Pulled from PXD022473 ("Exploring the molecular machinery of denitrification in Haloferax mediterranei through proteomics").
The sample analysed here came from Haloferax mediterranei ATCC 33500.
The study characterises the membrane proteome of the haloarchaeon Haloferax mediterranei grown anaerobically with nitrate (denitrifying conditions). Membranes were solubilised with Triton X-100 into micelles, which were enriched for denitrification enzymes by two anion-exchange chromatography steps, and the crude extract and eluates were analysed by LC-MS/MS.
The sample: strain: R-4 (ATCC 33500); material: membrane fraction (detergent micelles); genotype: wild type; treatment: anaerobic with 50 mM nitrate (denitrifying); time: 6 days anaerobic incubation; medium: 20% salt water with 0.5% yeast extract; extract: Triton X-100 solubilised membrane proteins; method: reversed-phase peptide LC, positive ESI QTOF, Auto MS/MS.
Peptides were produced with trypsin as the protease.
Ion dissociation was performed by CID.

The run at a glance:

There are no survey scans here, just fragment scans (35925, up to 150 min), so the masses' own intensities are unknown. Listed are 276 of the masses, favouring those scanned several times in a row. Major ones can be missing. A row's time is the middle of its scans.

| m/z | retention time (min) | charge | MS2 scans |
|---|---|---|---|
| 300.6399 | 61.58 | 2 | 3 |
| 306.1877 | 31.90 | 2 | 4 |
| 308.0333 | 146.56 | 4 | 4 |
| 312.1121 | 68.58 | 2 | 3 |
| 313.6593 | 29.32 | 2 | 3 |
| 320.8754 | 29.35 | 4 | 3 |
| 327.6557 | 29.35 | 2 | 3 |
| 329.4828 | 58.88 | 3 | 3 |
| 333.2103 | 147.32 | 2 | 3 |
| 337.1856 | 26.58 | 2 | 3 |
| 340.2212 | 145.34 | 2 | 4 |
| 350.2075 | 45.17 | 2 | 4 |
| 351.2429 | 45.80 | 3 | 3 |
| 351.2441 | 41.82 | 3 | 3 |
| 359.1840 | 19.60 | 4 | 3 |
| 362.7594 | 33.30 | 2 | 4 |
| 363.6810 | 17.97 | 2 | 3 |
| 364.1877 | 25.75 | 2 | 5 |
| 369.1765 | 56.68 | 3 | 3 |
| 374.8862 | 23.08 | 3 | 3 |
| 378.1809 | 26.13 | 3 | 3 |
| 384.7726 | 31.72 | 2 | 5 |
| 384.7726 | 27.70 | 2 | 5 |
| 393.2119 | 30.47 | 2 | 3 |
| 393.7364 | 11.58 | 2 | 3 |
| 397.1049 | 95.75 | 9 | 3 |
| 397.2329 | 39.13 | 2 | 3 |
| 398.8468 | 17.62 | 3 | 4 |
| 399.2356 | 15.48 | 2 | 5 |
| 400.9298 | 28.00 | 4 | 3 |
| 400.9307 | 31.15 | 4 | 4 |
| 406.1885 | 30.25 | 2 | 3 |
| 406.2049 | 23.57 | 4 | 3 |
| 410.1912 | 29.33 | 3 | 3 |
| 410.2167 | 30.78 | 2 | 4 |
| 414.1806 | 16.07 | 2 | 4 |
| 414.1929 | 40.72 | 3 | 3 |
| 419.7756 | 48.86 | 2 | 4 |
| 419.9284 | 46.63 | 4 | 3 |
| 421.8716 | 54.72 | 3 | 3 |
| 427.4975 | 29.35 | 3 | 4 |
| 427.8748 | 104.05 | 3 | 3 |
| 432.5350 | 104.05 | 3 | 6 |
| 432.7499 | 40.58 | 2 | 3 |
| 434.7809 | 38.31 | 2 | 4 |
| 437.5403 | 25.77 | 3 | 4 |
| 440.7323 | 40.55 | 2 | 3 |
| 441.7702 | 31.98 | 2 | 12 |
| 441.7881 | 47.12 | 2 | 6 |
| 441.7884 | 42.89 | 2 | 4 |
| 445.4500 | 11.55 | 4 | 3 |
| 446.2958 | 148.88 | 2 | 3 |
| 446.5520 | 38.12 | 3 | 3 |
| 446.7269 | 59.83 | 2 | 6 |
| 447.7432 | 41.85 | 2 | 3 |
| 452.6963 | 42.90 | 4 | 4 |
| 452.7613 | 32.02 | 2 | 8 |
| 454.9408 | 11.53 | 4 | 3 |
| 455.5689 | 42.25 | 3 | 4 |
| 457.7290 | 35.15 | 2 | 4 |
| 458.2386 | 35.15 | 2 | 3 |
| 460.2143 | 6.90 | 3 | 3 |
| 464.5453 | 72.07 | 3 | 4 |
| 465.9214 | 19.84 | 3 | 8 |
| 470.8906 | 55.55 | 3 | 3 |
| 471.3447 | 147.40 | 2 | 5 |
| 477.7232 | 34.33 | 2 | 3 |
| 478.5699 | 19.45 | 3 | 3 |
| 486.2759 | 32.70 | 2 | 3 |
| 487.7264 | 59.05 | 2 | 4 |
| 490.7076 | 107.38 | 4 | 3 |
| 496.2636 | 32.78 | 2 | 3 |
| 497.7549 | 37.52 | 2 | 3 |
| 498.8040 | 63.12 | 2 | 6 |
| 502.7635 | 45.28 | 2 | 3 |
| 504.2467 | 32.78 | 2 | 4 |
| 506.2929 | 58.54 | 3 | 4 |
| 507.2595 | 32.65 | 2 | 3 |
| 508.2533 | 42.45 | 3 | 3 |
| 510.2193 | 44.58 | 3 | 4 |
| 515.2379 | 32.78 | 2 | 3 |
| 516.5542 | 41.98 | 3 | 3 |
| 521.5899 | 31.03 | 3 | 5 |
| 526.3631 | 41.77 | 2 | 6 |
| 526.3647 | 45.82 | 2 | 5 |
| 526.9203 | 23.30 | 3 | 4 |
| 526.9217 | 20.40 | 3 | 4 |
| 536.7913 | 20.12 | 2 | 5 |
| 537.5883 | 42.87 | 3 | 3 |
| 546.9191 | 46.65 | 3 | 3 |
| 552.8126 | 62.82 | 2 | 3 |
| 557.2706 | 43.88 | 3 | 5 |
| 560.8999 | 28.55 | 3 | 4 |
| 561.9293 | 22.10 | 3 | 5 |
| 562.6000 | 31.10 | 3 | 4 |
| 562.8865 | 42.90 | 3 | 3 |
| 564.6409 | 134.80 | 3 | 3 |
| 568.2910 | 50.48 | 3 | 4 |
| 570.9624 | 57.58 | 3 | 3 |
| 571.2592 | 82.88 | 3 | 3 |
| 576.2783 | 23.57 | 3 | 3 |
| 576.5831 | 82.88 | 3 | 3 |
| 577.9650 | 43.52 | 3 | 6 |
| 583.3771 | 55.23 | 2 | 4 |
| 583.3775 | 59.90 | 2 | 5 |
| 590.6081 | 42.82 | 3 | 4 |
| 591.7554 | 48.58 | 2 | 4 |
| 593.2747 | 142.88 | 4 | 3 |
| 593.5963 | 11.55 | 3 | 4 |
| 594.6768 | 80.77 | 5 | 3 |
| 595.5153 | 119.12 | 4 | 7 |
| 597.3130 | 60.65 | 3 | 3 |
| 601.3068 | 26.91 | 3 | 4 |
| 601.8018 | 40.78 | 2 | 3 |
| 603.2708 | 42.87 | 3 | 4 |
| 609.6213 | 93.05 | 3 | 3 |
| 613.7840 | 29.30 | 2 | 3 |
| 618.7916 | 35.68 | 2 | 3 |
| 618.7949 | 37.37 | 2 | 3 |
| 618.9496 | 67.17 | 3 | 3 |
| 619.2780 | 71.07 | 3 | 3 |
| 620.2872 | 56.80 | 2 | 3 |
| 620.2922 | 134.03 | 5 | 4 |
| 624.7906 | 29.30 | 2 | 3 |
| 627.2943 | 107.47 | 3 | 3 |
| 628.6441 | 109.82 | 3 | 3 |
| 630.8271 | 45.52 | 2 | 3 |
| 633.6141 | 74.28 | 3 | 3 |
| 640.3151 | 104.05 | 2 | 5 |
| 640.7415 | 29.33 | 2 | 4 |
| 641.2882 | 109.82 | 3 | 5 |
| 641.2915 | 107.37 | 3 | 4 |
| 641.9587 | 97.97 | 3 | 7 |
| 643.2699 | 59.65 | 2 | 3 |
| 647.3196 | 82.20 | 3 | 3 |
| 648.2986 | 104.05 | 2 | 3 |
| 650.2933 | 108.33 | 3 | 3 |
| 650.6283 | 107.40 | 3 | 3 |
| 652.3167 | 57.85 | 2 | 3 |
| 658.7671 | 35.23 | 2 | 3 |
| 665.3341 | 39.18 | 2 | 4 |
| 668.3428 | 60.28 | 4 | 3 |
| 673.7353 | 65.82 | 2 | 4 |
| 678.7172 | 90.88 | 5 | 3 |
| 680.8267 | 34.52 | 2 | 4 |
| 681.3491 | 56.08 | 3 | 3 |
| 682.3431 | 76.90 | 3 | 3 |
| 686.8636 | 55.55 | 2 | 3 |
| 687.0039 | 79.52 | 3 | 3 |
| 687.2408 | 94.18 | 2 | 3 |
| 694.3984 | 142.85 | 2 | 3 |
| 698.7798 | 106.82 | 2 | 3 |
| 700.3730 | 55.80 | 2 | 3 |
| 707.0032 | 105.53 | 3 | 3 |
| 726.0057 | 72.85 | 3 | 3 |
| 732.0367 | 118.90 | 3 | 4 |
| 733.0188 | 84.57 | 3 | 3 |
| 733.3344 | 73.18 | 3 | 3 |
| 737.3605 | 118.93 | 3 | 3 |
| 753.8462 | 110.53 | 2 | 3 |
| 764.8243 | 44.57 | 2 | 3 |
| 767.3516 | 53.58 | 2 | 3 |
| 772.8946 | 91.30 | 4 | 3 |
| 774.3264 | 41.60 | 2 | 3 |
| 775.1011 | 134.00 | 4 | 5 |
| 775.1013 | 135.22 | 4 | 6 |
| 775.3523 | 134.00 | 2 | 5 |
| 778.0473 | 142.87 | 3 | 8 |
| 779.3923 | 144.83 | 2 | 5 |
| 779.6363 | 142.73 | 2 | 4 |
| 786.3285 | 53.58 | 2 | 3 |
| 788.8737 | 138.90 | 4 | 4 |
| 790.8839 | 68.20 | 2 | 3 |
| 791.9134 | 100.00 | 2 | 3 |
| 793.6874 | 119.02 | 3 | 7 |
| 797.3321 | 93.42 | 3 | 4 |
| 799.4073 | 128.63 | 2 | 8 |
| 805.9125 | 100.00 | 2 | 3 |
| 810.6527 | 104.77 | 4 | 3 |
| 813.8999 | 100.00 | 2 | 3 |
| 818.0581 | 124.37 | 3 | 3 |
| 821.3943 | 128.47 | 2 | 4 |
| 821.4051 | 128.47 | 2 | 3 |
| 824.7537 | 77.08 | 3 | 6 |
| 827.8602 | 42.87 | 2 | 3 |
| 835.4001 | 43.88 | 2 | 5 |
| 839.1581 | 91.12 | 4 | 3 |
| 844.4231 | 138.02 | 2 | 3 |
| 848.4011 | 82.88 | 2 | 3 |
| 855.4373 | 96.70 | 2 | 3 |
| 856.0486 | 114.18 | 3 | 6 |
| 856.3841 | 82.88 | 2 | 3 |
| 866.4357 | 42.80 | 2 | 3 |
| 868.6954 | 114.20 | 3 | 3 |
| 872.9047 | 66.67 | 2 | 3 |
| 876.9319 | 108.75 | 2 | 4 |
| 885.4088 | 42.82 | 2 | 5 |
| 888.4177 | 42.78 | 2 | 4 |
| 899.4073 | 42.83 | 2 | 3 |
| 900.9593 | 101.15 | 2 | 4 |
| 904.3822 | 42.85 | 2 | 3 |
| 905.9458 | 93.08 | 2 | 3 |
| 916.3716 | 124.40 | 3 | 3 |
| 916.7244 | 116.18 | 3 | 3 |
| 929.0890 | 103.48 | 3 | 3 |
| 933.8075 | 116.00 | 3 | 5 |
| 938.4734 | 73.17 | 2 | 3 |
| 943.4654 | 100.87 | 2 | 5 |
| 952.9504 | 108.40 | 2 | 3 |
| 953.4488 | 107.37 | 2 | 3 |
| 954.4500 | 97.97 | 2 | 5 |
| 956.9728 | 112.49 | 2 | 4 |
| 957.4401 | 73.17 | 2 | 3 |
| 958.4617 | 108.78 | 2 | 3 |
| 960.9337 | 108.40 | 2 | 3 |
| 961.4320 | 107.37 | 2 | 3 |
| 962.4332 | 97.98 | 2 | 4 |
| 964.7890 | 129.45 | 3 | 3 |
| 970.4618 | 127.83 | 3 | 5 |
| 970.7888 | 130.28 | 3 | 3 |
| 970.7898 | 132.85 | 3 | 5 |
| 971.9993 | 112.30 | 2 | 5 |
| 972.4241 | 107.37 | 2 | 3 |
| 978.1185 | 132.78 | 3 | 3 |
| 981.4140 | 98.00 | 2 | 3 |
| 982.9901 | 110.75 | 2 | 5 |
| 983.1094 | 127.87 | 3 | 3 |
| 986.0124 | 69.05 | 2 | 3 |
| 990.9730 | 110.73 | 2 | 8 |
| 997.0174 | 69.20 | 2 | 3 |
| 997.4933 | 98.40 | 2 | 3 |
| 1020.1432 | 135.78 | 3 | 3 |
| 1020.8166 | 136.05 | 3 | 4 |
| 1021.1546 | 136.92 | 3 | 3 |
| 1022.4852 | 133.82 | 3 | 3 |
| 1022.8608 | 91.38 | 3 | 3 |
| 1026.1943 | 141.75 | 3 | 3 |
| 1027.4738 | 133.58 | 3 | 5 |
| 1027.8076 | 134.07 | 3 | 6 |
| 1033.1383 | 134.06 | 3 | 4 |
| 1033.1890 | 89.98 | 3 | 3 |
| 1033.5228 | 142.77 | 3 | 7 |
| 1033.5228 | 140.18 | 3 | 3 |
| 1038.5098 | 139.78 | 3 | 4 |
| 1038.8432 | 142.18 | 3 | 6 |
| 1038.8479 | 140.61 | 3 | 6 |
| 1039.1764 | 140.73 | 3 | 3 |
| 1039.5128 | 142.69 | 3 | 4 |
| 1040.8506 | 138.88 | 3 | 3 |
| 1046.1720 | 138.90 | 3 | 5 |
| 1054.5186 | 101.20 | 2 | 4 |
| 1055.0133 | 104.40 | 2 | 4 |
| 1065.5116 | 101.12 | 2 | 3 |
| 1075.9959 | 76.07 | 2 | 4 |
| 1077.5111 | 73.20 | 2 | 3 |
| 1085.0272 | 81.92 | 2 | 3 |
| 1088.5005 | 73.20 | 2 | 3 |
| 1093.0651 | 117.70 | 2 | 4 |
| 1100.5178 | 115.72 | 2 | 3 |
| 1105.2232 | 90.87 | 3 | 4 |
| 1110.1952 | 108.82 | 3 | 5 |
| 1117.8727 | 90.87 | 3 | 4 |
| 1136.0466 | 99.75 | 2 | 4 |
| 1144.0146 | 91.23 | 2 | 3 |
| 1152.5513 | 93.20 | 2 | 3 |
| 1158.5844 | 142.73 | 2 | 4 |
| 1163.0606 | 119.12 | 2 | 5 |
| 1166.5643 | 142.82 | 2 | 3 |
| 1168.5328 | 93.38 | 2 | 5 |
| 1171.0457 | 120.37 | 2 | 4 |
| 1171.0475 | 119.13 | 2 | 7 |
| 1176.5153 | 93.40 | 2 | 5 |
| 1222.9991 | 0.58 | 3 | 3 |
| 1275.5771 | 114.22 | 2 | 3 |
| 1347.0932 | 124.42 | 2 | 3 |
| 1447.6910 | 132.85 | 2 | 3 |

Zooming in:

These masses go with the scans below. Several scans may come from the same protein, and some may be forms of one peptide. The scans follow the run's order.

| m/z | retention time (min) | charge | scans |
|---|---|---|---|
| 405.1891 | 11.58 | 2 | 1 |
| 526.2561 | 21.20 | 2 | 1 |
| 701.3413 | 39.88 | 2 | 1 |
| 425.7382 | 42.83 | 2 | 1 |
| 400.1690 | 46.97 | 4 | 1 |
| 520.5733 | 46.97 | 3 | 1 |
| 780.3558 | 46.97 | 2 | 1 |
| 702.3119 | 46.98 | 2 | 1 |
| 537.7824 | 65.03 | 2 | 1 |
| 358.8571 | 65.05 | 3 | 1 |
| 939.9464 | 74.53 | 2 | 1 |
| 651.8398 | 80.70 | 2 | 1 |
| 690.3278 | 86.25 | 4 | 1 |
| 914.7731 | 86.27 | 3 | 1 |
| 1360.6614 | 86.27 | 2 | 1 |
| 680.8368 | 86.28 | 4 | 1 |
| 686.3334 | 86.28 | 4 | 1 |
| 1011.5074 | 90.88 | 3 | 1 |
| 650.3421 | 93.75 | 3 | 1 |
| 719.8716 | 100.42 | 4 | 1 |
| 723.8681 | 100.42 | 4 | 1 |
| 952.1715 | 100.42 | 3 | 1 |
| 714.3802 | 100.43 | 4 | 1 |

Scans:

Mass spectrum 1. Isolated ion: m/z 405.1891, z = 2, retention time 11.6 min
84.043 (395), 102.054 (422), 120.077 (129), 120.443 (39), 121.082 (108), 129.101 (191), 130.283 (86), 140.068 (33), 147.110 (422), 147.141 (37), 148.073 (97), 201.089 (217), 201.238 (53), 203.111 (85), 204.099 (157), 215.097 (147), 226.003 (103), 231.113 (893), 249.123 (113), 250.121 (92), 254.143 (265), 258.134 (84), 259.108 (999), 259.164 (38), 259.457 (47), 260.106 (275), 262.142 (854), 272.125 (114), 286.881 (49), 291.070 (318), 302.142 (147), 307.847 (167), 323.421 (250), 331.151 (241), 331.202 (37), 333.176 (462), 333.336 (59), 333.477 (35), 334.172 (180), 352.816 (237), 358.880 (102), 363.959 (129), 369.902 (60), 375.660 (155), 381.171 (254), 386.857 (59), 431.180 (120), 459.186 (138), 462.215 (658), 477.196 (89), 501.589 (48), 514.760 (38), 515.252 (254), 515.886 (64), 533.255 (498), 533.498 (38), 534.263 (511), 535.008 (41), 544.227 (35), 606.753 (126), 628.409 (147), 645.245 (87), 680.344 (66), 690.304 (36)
Candidate peptides:
1) EFAEADK - 75%
From: Respiratory nitrate reductase subunit alpha (narG, I3R9M9), if the peptide is right
Fragment assignments:
imm E-H2O	84.043
a1	102.054
y1-H2O	129.101
a2	249.123
b2-H2O	259.108
y2	262.142
internal AEA	272.125
y3	333.176
b4-H2O	459.186
y4	462.215
b4	477.196
y5	533.255
b6-H2O	645.245

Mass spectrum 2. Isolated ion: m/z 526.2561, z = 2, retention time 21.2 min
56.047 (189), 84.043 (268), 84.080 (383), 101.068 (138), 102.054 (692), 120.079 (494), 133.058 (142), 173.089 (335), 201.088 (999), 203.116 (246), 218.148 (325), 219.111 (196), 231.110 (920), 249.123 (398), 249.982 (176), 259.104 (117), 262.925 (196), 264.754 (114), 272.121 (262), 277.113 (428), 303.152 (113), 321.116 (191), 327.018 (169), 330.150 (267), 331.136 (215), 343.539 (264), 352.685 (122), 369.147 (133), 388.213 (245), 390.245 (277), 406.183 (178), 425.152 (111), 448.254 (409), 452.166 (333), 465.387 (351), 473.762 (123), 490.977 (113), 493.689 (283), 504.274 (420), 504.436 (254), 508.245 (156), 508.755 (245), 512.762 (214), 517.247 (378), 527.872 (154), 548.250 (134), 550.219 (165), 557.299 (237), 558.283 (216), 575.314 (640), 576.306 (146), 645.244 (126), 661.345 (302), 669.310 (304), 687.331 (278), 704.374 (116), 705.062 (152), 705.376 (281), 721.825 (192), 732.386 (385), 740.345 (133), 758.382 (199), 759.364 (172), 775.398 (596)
Candidate peptides:
1) EFAEADKAK[Carbamyl] - 45%
2) EFAEADK[Carbamyl]AK - 40%
From: Respiratory nitrate reductase subunit alpha (narG, I3R9M9)
Fragment assignments for the first candidate:
imm K-NH3	84.080
a1	102.054
imm F	120.079
y1-NH3	173.089
a2	249.123
b2-H2O	259.104
b2	277.113
b3-H2O	330.150
y6^2	352.685
y4	504.274
parent-H2O^2	517.247
y5-H2O	557.299
y5-NH3	558.283
y5	575.314
b6-H2O	645.244
y6-NH3	687.331
y7-NH3	758.382
y7	775.398

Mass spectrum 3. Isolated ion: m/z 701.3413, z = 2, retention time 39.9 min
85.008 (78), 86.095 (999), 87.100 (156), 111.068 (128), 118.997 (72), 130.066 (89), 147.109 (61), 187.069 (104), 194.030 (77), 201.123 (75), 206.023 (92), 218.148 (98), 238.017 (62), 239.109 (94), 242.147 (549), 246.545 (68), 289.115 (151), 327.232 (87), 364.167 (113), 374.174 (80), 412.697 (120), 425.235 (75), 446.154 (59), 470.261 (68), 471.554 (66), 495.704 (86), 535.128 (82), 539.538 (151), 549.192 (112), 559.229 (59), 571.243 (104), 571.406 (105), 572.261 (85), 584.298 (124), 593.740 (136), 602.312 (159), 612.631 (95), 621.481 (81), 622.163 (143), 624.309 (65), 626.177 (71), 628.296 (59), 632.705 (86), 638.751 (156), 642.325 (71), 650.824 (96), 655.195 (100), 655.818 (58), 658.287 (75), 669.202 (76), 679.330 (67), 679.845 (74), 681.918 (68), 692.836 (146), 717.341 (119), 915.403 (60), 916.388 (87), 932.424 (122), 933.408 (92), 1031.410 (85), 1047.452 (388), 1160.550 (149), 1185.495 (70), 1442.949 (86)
Candidate peptides:
1) AGILDNTDPDTAAK - 90%
From: Respiratory nitrate reductase subunit alpha (narG, I3R9M9)
Fragment assignments:
imm L/I	86.095
imm L/I 13C	87.100
y2-NH3	201.123
y2	218.148
b3	242.147
b5	470.261
y11-NH3^2	572.261
b6	584.298
y6	602.312
y12-H2O^2	628.296
parent-NH3^2	692.836
y7	717.341
y9-NH3	915.403
y9	932.424
y10	1047.452
y11	1160.550

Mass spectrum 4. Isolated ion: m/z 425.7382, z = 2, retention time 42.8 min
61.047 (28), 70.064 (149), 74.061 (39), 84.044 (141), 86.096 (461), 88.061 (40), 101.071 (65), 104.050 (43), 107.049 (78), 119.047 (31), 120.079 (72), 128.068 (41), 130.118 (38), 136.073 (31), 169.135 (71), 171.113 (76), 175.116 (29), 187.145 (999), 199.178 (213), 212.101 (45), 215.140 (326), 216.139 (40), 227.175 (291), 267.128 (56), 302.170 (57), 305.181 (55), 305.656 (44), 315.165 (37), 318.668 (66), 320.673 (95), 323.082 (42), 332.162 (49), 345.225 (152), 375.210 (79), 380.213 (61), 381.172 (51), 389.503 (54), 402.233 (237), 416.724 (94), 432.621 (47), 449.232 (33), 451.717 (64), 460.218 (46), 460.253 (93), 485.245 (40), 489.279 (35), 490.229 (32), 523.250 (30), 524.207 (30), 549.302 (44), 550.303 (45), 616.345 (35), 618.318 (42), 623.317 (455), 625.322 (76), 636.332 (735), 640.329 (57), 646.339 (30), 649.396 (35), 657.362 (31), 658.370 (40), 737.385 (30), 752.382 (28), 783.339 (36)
Candidate peptides:
1) TLSFPTGK - 95%
From: Respiratory nitrate reductase subunit alpha (narG, I3R9M9)
Fragment assignments:
imm P	70.064
a1	74.061
imm L/I	86.096
imm F	120.079
a2	187.145
b2	215.140
b3	302.170
y3	305.181
y6^2	318.668
y7^2	375.210
y4	402.233
y5	549.302
y6-H2O	618.318
y6	636.332

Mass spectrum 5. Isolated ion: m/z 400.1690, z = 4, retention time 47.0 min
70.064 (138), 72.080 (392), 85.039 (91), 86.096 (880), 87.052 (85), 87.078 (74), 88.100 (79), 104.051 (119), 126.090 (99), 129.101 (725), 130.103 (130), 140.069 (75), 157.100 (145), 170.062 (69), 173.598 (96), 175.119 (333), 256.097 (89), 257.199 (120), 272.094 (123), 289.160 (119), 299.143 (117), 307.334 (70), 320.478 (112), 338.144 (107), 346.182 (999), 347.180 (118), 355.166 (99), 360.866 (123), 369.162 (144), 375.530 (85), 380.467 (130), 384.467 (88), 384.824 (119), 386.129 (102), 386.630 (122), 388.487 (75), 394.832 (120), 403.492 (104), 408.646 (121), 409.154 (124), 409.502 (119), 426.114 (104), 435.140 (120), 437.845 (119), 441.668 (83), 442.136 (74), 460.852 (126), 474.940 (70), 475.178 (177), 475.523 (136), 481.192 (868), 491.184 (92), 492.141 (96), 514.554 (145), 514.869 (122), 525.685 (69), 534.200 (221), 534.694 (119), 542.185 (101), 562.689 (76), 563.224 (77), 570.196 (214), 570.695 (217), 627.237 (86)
Candidate peptides: unidentified

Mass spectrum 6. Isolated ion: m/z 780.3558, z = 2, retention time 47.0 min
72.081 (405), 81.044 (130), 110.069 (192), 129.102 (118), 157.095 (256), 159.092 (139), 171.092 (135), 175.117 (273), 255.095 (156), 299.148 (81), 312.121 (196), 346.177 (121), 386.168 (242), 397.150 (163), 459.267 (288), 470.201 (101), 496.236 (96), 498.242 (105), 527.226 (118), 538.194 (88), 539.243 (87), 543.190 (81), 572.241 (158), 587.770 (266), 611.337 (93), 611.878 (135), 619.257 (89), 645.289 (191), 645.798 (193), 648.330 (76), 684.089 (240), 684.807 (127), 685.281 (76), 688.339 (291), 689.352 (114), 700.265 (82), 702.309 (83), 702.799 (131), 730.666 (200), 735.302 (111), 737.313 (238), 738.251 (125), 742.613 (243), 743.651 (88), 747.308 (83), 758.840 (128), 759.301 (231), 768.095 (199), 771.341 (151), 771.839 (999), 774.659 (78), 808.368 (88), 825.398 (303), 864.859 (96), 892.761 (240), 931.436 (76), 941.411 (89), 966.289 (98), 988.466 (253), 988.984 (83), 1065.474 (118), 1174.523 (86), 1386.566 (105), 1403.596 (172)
Candidate peptides:
1) GVNDWYHNDLGNR - 99%
From: Respiratory nitrate reductase subunit alpha (narG, I3R9M9)
Fragment assignments:
imm V	72.081
imm H	110.069
a2	129.102
b2	157.095
imm W	159.092
y1	175.117
y3	346.177
b4	386.168
y4	459.267
b5	572.241
y9^2	587.770
y10^2	645.289
y6	688.339
y11^2	702.309
b6	735.302
parent-H2O^2	771.341
parent-NH3^2	771.839
y7-NH3	808.368
y7	825.398
y8	988.466
y9	1174.523
y11-NH3	1386.566
y11	1403.596

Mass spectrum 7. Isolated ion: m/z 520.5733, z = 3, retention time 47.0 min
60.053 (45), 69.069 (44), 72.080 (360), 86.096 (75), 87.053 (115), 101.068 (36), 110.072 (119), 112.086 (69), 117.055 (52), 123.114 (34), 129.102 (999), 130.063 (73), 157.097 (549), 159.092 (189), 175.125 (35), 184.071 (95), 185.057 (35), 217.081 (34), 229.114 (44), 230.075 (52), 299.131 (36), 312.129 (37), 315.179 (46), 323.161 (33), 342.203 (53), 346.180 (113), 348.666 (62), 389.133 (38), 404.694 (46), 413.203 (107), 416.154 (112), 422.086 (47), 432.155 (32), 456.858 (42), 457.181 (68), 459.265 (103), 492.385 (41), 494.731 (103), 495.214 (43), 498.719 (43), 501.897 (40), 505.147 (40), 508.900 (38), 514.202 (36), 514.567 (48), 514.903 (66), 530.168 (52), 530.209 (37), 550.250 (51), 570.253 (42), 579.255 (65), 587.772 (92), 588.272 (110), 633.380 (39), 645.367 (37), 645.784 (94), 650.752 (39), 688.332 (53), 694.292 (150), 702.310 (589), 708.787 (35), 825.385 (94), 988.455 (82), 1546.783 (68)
Same neutral mass as scan 6, in a different charge state and at about the same time. Shared peaks include that scan's b2, y3, y4, y6, y7, y8, y9^2 and y11^2.
Candidate peptides:
1) GVNDWYHNDLGNR - 99%
From: Respiratory nitrate reductase subunit alpha (narG, I3R9M9)
Fragment assignments:
imm V	72.080
imm L/I	86.096
imm H	110.072
imm R-NH3	112.086
a2	129.102
b2	157.097
imm W	159.092
internal ND	230.075
y3	346.180
y7-NH3^2	404.694
y7^2	413.203
internal NDW	416.154
y4	459.265
y8^2	494.731
parent-H2O^3	514.567
parent-NH3^3	514.903
y9-NH3^2	579.255
y9^2	587.772
y9^2 13C	588.272
y6	688.332
y11^2	702.310
y7	825.385
y8	988.455

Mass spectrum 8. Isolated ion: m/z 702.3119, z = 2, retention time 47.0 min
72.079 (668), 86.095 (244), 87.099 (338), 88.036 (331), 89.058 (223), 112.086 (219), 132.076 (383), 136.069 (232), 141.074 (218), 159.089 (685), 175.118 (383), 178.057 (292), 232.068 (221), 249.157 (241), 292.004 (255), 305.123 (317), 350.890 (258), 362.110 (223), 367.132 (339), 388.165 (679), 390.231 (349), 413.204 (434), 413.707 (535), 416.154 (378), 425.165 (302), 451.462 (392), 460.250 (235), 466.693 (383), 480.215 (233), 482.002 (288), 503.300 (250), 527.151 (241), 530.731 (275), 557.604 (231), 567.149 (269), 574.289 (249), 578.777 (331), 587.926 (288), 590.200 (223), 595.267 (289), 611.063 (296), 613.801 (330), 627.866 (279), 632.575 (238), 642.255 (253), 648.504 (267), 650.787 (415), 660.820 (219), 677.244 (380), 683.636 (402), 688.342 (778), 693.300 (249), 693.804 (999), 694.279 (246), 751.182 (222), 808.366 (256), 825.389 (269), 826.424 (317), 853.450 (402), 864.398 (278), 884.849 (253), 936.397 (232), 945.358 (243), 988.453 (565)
Against scan 6, this peptide measures about 156.09 Da lighter. Recurring here: that scan's y1, y6, y7 and y8. Shifted by that mass: that scan's b5 to 416.154 (b3 here).
Candidate peptides:
1) NDWYHNDLGNR - 99%
From: Respiratory nitrate reductase subunit alpha (narG, I3R9M9)
Fragment assignments:
imm L/I	86.095
imm R-NH3	112.086
imm W	159.089
y1	175.118
internal HND	367.132
a3	388.165
y7^2	413.204
b3	416.154
internal HNDL	480.215
y5	574.289
y9-H2O^2	578.777
y6	688.342
parent-H2O^2	693.300
parent-NH3^2	693.804
y7-NH3	808.366
y7	825.389
b7	945.358
y8	988.453

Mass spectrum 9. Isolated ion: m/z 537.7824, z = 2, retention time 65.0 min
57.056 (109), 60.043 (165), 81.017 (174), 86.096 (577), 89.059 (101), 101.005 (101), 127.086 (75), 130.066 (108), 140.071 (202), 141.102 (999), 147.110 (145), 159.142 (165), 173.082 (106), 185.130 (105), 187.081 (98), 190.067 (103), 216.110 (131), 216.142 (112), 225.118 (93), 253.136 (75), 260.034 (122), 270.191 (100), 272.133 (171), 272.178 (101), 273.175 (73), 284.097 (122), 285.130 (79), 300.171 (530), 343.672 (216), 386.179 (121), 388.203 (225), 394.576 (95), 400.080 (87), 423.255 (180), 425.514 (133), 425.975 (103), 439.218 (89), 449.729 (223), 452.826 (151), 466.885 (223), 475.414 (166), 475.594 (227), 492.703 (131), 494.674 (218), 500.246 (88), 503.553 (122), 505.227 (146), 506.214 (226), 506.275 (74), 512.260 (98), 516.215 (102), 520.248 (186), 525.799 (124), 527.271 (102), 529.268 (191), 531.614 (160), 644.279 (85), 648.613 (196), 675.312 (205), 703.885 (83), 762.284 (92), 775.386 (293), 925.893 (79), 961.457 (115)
Candidate peptides:
1) IWTFHGWK - 90%
From: Respiratory nitrate reductase subunit alpha (narG, I3R9M9)
Fragment assignments:
imm L/I	86.096
y1	147.110
a2	272.178
b2	300.171
internal TFH	386.179
y6^2	388.203
y4	527.271
parent-NH3^2	529.268
y6	775.386
y7	961.457

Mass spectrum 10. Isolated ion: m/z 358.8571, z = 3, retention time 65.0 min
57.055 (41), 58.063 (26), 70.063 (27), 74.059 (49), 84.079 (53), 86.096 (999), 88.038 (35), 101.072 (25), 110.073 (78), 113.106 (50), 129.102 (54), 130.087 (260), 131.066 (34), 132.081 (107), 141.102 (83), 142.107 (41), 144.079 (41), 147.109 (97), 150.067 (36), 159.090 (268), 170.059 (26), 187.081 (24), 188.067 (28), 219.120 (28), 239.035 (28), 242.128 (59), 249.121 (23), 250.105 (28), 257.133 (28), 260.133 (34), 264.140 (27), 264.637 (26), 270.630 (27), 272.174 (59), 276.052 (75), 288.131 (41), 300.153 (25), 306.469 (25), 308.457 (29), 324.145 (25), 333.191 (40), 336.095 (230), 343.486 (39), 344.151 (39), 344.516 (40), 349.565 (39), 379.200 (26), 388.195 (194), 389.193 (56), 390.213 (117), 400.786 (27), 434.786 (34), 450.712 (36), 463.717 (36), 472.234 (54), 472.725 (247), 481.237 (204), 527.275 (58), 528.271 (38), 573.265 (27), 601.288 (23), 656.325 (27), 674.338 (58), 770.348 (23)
Candidate peptides:
1) IWTFHGWK - 99%
From: Respiratory nitrate reductase subunit alpha (narG, I3R9M9)
Fragment assignments:
y1^2	74.059
imm K-NH3	84.079
imm L/I	86.096
imm H	110.073
y1-H2O	129.102
y1-NH3	130.087
imm W	159.090
internal TF	249.121
y4^2	264.140
a2	272.174
y2	333.191
y6^2	388.195
y3	390.213
y7-H2O^2	472.234
y7-NH3^2	472.725
y7^2	481.237
y4	527.275
y5	674.338

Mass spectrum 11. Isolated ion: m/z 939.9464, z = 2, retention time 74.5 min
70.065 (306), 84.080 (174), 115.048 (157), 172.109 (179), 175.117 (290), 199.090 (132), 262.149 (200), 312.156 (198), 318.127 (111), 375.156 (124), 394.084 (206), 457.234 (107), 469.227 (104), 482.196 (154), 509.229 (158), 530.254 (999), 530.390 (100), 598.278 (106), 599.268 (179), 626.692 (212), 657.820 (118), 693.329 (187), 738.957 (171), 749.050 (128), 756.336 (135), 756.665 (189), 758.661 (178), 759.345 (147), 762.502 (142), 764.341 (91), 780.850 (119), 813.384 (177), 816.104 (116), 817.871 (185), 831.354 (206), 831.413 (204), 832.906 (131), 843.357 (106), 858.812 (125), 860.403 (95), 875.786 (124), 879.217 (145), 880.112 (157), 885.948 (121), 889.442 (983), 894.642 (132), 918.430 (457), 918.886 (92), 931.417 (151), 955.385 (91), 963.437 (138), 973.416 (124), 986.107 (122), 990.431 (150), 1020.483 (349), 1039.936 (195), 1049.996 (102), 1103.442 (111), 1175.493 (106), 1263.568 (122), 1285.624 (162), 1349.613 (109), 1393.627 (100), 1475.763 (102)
Candidate peptides:
1) ESIDK[Carbamyl]GWMPVYPEER - 35%
From: Respiratory nitrate reductase subunit alpha (narG, I3R9M9), if the peptide is right
Fragment assignments:
imm P	70.065
y1	175.117
b3-H2O	312.156
y4	530.254
b5-H2O	598.278
b5-NH3	599.268
y5	693.329
y7	889.442
parent-NH3^2	931.417
b8-NH3	973.416
b8	990.431
y8	1020.483
y10	1263.568
b11	1349.613

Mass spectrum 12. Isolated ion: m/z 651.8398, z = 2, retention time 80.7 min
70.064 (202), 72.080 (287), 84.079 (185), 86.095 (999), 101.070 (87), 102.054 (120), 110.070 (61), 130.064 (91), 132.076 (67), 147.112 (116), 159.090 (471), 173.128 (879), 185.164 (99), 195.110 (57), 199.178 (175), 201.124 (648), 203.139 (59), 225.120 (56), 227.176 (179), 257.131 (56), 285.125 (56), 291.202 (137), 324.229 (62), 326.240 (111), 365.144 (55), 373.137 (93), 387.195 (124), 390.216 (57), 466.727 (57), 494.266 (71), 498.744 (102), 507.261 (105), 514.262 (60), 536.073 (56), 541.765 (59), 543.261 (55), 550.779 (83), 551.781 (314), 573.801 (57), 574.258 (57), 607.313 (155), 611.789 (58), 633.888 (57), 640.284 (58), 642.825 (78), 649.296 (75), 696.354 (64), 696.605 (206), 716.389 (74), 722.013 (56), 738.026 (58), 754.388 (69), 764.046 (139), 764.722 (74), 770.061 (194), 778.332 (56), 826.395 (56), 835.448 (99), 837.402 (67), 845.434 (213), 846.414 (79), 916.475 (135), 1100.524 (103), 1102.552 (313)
Candidate peptides:
1) TVWAELRDELA - 99%
From: Respiratory nitrate reductase subunit alpha (narG, I3R9M9)
Fragment assignments:
imm V	72.080
imm L/I	86.095
imm E	102.054
imm W	159.090
a2	173.128
b2	201.124
y2	203.139
b3	387.195
internal ELRD	514.262
b9-H2O^2	541.765
y9-NH3^2	543.261
b9^2	550.779
y9^2	551.781
b10^2	607.313
parent-H2O^2	642.825
y6	716.389
y7	845.434
y8	916.475
b9	1100.524
y9	1102.552

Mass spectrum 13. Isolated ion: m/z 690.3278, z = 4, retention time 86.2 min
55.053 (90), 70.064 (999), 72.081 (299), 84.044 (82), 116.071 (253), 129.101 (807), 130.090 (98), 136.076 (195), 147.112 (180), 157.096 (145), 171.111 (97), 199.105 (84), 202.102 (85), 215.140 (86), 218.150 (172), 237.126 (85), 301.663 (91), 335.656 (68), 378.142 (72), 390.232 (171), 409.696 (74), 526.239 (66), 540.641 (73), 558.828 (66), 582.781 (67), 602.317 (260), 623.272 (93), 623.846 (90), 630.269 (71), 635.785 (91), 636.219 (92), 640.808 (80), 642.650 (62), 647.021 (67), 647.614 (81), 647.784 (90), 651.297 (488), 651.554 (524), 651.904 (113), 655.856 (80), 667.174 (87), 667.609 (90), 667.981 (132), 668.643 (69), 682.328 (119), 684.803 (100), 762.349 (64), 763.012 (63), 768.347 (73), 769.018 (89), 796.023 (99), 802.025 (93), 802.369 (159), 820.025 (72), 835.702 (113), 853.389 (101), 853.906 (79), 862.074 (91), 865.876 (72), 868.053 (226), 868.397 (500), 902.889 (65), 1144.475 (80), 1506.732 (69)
Candidate peptides:
1) GVPTTLWTYYHAGILDNTDPDTAAK with a potassium ion in place of a proton (+37.956 Da) (unlocalised) - 90%
From: Respiratory nitrate reductase subunit alpha (narG, I3R9M9)
Fragment assignments:
imm P	70.064
imm V	72.081
a2	129.101
imm Y	136.076
y1	147.112
b2	157.096
internal GI	171.111
internal PT	199.105
internal TL	215.140
y2	218.150
y6^2	301.663
y4	390.232
y8^2	409.696
y15^3	526.239
y6	602.317
y12-NH3^2	647.784
y23^4	651.297
y23^4 13C	651.554
y18^3	668.643
y13^2	684.803
y20^3	768.347
y21^3	802.025
y22^3	835.702
y23^3	868.053

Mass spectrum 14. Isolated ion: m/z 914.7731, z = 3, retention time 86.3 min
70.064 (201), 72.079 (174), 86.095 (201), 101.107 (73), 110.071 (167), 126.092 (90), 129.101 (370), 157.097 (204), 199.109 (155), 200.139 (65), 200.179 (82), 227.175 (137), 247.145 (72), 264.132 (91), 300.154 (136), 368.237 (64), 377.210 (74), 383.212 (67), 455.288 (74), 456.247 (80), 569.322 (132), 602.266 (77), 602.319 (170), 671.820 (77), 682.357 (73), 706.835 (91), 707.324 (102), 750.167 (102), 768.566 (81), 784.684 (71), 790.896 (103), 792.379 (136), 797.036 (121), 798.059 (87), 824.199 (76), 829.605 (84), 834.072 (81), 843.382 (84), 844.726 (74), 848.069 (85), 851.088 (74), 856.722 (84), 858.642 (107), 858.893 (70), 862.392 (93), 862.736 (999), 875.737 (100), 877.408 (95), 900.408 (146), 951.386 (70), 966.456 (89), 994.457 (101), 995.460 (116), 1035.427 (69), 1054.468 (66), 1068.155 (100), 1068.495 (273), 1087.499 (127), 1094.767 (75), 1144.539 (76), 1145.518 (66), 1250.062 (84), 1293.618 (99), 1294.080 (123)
Candidate peptides:
1) GVPTTLWTYYHAGILDNTDPDTAAK + a sodium ion in place of a proton (+21.982 Da) (site open) - 40%
From: Respiratory nitrate reductase subunit alpha (narG, I3R9M9), if the peptide is right
Fragment assignments:
imm P	70.064
imm V	72.079
imm L/I	86.095
imm K	101.107
imm H	110.071
a2	129.101
b2	157.097
y2-H2O	200.139
internal PTT	300.154
b5	456.247
b6	569.322
y6	602.319
y16^2	862.392
y18^2	994.457
y19^2	1087.499
y23^2	1293.618

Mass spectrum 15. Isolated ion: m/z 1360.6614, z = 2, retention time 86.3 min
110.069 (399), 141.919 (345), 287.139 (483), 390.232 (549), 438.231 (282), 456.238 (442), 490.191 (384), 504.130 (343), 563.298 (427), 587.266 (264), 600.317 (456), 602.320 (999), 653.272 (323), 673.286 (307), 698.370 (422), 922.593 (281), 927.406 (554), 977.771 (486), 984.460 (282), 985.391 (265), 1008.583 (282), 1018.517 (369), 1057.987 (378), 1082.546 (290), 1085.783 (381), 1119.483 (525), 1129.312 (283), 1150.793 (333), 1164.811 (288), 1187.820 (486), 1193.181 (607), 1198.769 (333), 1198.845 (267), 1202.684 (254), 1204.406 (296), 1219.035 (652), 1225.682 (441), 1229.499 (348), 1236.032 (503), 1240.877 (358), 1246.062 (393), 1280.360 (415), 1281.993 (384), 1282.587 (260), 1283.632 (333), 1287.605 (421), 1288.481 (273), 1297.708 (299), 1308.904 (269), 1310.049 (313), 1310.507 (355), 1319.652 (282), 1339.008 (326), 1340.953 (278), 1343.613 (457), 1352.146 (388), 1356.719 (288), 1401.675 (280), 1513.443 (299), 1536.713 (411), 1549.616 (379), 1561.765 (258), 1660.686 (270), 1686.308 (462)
Candidate peptides:
1) GVPTTLWTYYHAGILDNTDPDTAAK - 60%
From: Respiratory nitrate reductase subunit alpha (narG, I3R9M9), if the peptide is right
Fragment assignments:
imm H	110.069
y4	390.232
b5-H2O	438.231
b5	456.238
y6	602.320
y23^2	1282.587
b24^2	1287.605
b11	1319.652
parent-NH3^2	1352.146
y14	1401.675

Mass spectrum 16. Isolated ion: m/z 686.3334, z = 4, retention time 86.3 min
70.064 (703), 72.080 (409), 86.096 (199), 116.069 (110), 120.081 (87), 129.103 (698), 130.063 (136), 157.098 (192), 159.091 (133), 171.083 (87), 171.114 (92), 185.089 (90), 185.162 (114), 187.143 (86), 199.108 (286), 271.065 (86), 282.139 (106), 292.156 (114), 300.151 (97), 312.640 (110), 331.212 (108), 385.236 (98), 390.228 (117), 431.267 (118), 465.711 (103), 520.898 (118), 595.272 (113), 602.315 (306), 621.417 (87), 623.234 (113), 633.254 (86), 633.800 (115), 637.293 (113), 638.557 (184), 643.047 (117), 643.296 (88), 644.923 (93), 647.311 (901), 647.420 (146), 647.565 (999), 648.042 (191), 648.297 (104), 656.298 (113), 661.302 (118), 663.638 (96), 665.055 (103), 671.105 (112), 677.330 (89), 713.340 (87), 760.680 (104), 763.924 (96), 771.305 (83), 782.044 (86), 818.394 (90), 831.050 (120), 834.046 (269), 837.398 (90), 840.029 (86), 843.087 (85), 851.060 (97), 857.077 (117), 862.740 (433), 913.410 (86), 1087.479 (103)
Candidate peptides: unassigned

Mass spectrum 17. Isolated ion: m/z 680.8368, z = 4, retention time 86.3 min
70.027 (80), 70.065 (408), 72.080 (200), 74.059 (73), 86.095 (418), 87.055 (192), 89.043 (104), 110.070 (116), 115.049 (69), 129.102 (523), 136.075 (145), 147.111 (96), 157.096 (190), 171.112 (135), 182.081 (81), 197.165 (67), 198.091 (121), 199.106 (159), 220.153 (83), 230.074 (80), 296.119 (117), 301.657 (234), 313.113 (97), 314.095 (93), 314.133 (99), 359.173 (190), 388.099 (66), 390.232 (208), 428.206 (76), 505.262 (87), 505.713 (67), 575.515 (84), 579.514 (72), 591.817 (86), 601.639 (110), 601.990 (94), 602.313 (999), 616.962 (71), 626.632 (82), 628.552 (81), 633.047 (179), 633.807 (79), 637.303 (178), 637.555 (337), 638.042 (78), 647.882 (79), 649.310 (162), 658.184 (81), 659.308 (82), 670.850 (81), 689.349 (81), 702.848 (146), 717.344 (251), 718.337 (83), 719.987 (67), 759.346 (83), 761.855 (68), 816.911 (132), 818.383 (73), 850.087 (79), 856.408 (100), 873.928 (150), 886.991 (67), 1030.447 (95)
Against scan 13, the neutral mass is about 37.96 Da lighter. Shared peaks include scan 13's b2, y1, y4, y6 and y6^2.
Candidate peptides:
1) GVPTTLWTYYHAGILDNTDPDTAAK - 90%
From: Respiratory nitrate reductase subunit alpha (narG, I3R9M9)
Fragment assignments:
imm P	70.065
imm V	72.080
y1^2	74.059
imm L/I	86.095
imm N	87.055
imm H	110.070
a2	129.102
imm Y	136.075
y1	147.111
b2	157.096
internal GI	171.112
internal PT	199.106
internal DN	230.074
y6^2	301.657
internal TDP	314.133
y7^2	359.173
y4	390.232
y5	505.262
y6	602.313
y12^2	637.303
y7	717.344
y8	818.383
y10-NH3	1030.447

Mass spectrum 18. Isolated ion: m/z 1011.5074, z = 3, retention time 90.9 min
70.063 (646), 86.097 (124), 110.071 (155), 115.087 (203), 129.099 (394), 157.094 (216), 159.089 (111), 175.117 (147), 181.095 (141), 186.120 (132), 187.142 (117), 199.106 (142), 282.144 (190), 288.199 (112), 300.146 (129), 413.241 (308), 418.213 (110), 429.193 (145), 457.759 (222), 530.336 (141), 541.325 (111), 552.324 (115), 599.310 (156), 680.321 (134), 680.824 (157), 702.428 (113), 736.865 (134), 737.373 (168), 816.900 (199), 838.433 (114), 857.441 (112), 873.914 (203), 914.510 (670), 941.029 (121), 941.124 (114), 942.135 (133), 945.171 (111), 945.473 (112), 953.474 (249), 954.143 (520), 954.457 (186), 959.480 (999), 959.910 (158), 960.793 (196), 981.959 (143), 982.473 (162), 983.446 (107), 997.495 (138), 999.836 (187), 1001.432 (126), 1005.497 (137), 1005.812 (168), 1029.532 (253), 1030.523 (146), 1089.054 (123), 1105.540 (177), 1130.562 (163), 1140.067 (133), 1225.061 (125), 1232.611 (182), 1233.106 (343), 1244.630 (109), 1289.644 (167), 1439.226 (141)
Candidate peptides:
1) GVPTTLWTYYHAGILDNTDPDTAAK[Carbamyl]IR - 40%
From: Respiratory nitrate reductase subunit alpha (narG, I3R9M9), if the peptide is right
Fragment assignments:
imm P	70.063
imm L/I	86.097
imm H	110.071
imm W	159.089
y1	175.117
y2	288.199
internal PTTL	413.241
y8^2	457.759
y4	530.336
y12^2	680.321
y12^2 13C	680.824
y6	702.428
y13^2	736.865
y13^2 13C	737.373
b8-H2O	838.433
y16^2	857.441
y8	914.510
y25^3	959.480
parent-H2O^3	1005.497
y9	1029.532
y19^2	1089.054
y10	1130.562
y21^2	1232.611
y21^2 13C	1233.106
y11	1244.630

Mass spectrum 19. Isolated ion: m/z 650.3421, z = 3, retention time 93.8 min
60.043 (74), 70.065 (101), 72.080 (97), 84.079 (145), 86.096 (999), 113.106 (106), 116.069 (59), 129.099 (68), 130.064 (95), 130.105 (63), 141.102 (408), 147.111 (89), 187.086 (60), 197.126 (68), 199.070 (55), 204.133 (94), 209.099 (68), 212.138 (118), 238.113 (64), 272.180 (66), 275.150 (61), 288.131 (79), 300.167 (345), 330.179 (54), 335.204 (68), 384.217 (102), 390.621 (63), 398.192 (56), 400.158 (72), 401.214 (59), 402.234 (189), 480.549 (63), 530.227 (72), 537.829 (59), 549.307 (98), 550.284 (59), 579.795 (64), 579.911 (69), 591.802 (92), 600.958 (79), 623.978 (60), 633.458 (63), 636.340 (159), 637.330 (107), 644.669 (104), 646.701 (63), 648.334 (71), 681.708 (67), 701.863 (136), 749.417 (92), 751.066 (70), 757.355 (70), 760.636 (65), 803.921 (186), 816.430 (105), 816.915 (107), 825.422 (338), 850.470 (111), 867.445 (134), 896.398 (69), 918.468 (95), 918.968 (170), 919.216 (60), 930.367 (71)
Relative to scan 9, this peptide measures about 874.45 Da heavier. Shared peaks include scan 9's b2 and y1. Moved by the same mass, divided by the ion's charge: scan 9's y6^2 to 825.422 (y14^2 here).
Candidate peptides:
1) IWTFHGWK[Carbamyl]TLSFPTGK - 85%
From: Respiratory nitrate reductase subunit alpha (narG, I3R9M9)
Fragment assignments:
imm P	70.065
imm L/I	86.096
y1	147.111
y2	204.133
a2	272.180
y5^2	275.150
internal WT	288.131
b2	300.167
y4-H2O	384.217
b3	401.214
y4	402.234
y5	549.307
b8^2	550.284
b9-H2O^2	591.802
y6	636.340
parent-NH3^3	644.669
b10-H2O^2	648.334
y7	749.417
y14-H2O^2	816.430
y14-NH3^2	816.915
y14^2	825.422
y8	850.470
y15^2	918.468
y15^2 13C	918.968

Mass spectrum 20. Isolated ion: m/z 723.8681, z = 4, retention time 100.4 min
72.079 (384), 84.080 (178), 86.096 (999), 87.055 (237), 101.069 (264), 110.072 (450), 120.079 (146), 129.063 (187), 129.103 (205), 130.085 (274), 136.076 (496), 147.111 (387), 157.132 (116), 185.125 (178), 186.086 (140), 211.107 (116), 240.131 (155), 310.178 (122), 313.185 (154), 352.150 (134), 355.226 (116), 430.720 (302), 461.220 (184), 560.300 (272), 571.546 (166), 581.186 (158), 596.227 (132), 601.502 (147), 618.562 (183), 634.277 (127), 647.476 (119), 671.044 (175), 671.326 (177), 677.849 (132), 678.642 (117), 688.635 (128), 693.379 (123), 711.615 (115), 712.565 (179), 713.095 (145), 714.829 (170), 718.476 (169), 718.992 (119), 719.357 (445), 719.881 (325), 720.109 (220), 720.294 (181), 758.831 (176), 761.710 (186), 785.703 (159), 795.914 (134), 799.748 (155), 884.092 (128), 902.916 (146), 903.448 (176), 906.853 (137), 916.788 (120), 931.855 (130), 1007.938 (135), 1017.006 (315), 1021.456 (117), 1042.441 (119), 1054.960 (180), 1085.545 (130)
Candidate peptides: no confident match

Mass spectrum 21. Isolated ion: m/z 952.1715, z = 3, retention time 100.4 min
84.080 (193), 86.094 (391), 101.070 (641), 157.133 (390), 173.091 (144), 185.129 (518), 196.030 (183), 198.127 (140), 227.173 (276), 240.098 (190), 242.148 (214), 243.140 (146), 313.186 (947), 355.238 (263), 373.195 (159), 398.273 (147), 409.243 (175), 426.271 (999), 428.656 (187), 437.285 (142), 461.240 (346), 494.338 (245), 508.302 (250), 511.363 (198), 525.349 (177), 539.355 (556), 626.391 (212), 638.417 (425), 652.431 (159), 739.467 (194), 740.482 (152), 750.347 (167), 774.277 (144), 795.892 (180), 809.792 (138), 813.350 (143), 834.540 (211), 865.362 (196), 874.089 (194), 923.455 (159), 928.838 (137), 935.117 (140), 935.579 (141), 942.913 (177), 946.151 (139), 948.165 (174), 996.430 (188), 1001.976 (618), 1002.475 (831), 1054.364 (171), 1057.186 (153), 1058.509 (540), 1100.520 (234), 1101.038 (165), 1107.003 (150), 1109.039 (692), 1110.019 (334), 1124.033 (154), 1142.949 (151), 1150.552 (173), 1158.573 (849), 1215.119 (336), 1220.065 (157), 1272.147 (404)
Candidate peptides:
1) ALQLLVTLTGNLGEQGTGLDHYVGQEK - 90%
From: Respiratory nitrate reductase subunit alpha (narG, I3R9M9)
Fragment assignments:
imm K-NH3	84.080
imm L/I	86.094
imm Q	101.070
a2	157.133
b2	185.129
internal LL	227.173
internal LQ	242.148
b3	313.186
a4	398.273
b4-NH3	409.243
b4	426.271
y4	461.240
a5	511.363
b5	539.355
b6	638.417
b7	739.467
b8-H2O	834.540
b9-H2O	935.579
parent-H2O^3	946.151
y19^2	1001.976
y19^2 13C	1002.475
y20^2	1058.509
y21-NH3^2	1100.520
y21^2	1109.039
y22^2	1158.573
y23^2	1215.119

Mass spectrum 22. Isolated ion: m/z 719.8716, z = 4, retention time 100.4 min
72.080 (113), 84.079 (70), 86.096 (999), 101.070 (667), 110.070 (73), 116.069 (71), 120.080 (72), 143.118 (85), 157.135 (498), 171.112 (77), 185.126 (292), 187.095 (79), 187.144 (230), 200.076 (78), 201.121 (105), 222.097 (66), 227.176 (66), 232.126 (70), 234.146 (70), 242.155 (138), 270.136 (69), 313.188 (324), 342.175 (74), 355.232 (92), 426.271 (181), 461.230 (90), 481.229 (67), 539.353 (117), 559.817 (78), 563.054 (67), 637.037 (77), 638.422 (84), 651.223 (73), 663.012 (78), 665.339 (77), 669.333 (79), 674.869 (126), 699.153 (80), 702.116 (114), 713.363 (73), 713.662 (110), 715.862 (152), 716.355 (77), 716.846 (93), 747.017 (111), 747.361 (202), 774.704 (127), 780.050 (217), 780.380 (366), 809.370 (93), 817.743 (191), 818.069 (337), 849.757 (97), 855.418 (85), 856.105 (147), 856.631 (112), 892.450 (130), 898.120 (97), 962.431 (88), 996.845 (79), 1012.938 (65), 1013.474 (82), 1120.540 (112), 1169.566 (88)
Candidate peptides:
1) ALQLLVTLTGNLGEQGTGLDHYVGQEK with a sodium ion in place of a proton (+21.982 Da) (unlocalised) - 40%
From: Respiratory nitrate reductase subunit alpha (narG, I3R9M9), if the peptide is right
Fragment assignments:
imm V	72.080
imm K-NH3	84.079
imm L/I	86.096
imm Q	101.070
imm H	110.070
a2	157.135
b2	185.126
b3	313.188
internal GNLG	342.175
internal LQL	355.232
b4	426.271
y4	461.230
b5	539.353
b6	638.422
y26^4	702.116
y13^2	716.355
y21^3	747.017
y22^3	780.050
y22^3 13C	780.380
y23^3	817.743
y25^3	898.120
y18^2	962.431
y22^2	1169.566

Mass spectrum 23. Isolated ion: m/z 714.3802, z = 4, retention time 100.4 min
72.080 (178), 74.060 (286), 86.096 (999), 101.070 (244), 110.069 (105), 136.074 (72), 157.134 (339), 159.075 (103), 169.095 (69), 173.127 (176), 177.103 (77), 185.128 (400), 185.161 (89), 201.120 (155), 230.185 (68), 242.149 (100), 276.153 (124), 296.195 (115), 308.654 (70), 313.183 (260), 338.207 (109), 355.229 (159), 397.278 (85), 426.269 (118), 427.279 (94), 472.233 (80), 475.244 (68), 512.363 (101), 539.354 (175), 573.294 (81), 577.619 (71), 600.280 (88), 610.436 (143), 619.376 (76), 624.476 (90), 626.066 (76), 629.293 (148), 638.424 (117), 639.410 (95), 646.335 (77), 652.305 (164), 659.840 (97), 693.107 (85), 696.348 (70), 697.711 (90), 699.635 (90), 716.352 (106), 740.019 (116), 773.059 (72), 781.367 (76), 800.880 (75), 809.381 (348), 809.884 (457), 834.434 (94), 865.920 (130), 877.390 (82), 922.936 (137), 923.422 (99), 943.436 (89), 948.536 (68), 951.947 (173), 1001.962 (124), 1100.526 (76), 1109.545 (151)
The same neutral mass as scan 21, at another charge and at about the same time. Shared peaks include that scan's b2, b3, b4, b5, b6 and y19^2.
Candidate peptides:
1) ALQLLVTLTGNLGEQGTGLDHYVGQEK - 99%
From: Respiratory nitrate reductase subunit alpha (narG, I3R9M9)
Fragment assignments:
imm V	72.080
y1^2	74.060
imm L/I	86.096
imm Q	101.070
imm H	110.069
imm Y	136.074
a2	157.134
internal TG	159.075
b2	185.128
internal LQ	242.149
y2	276.153
b3	313.183
b4	426.269
b5	539.354
y16^3	577.619
b6	638.424
y12^2	652.305
y13^2	716.352
y15-NH3^2	800.880
y15^2	809.381
y15^2 13C	809.884
y16^2	865.920
y17^2	922.936
y19^2	1001.962
y21-NH3^2	1100.526

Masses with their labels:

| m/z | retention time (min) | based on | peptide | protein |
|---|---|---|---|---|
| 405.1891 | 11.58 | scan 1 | EFAEADK (uncertain) | narG, if the peptide is right |
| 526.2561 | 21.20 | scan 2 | EFAEADKAK[Carbamyl] (site uncertain) | narG |
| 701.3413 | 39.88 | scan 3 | AGILDNTDPDTAAK | narG |
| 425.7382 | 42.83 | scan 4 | TLSFPTGK | narG |
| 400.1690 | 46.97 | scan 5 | unknown | - |
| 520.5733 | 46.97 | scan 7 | GVNDWYHNDLGNR | narG |
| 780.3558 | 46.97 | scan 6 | GVNDWYHNDLGNR | narG |
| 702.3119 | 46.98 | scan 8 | NDWYHNDLGNR | narG |
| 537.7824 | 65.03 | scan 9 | IWTFHGWK | narG |
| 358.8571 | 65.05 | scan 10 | IWTFHGWK | narG |
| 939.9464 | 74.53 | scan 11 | ESIDK[Carbamyl]GWMPVYPEER (only a guess) | narG, if the peptide is right |
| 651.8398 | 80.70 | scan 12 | TVWAELRDELA | narG |
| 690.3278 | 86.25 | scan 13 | GVPTTLWTYYHAGILDNTDPDTAAK with a potassium ion in place of a proton (+37.956 Da); the site is not settled | narG |
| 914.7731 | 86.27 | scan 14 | GVPTTLWTYYHAGILDNTDPDTAAK + a sodium ion in place of a proton (+21.982 Da) (site open) (only a guess) | narG, if the peptide is right |
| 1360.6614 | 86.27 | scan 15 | GVPTTLWTYYHAGILDNTDPDTAAK (uncertain) | narG, if the peptide is right |
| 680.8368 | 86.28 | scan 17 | GVPTTLWTYYHAGILDNTDPDTAAK | narG |
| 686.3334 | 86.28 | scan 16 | unknown | - |
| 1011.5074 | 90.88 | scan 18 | GVPTTLWTYYHAGILDNTDPDTAAK[Carbamyl]IR (only a guess) | narG, if the peptide is right |
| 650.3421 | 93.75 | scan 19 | IWTFHGWK[Carbamyl]TLSFPTGK | narG |
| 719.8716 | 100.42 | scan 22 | ALQLLVTLTGNLGEQGTGLDHYVGQEK + a sodium ion in place of a proton (+21.982 Da) (site open) (only a guess) | narG, if the peptide is right |
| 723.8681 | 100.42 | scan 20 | unknown | - |
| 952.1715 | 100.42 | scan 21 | ALQLLVTLTGNLGEQGTGLDHYVGQEK | narG |
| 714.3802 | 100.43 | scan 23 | ALQLLVTLTGNLGEQGTGLDHYVGQEK | narG |

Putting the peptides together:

- Scans 2, 3, 4, 6, 7, 8, 9, 10, 12, 13, 17, 19, 21 and 23: 10 peptides of Respiratory nitrate reductase subunit alpha (narG, I3R9M9). These scans cover residues 442-452, 476-484, 490-545 and 548-572 of its 984 residues. Scans 1, 11, 14, 15, 18 and 22 may belong here too.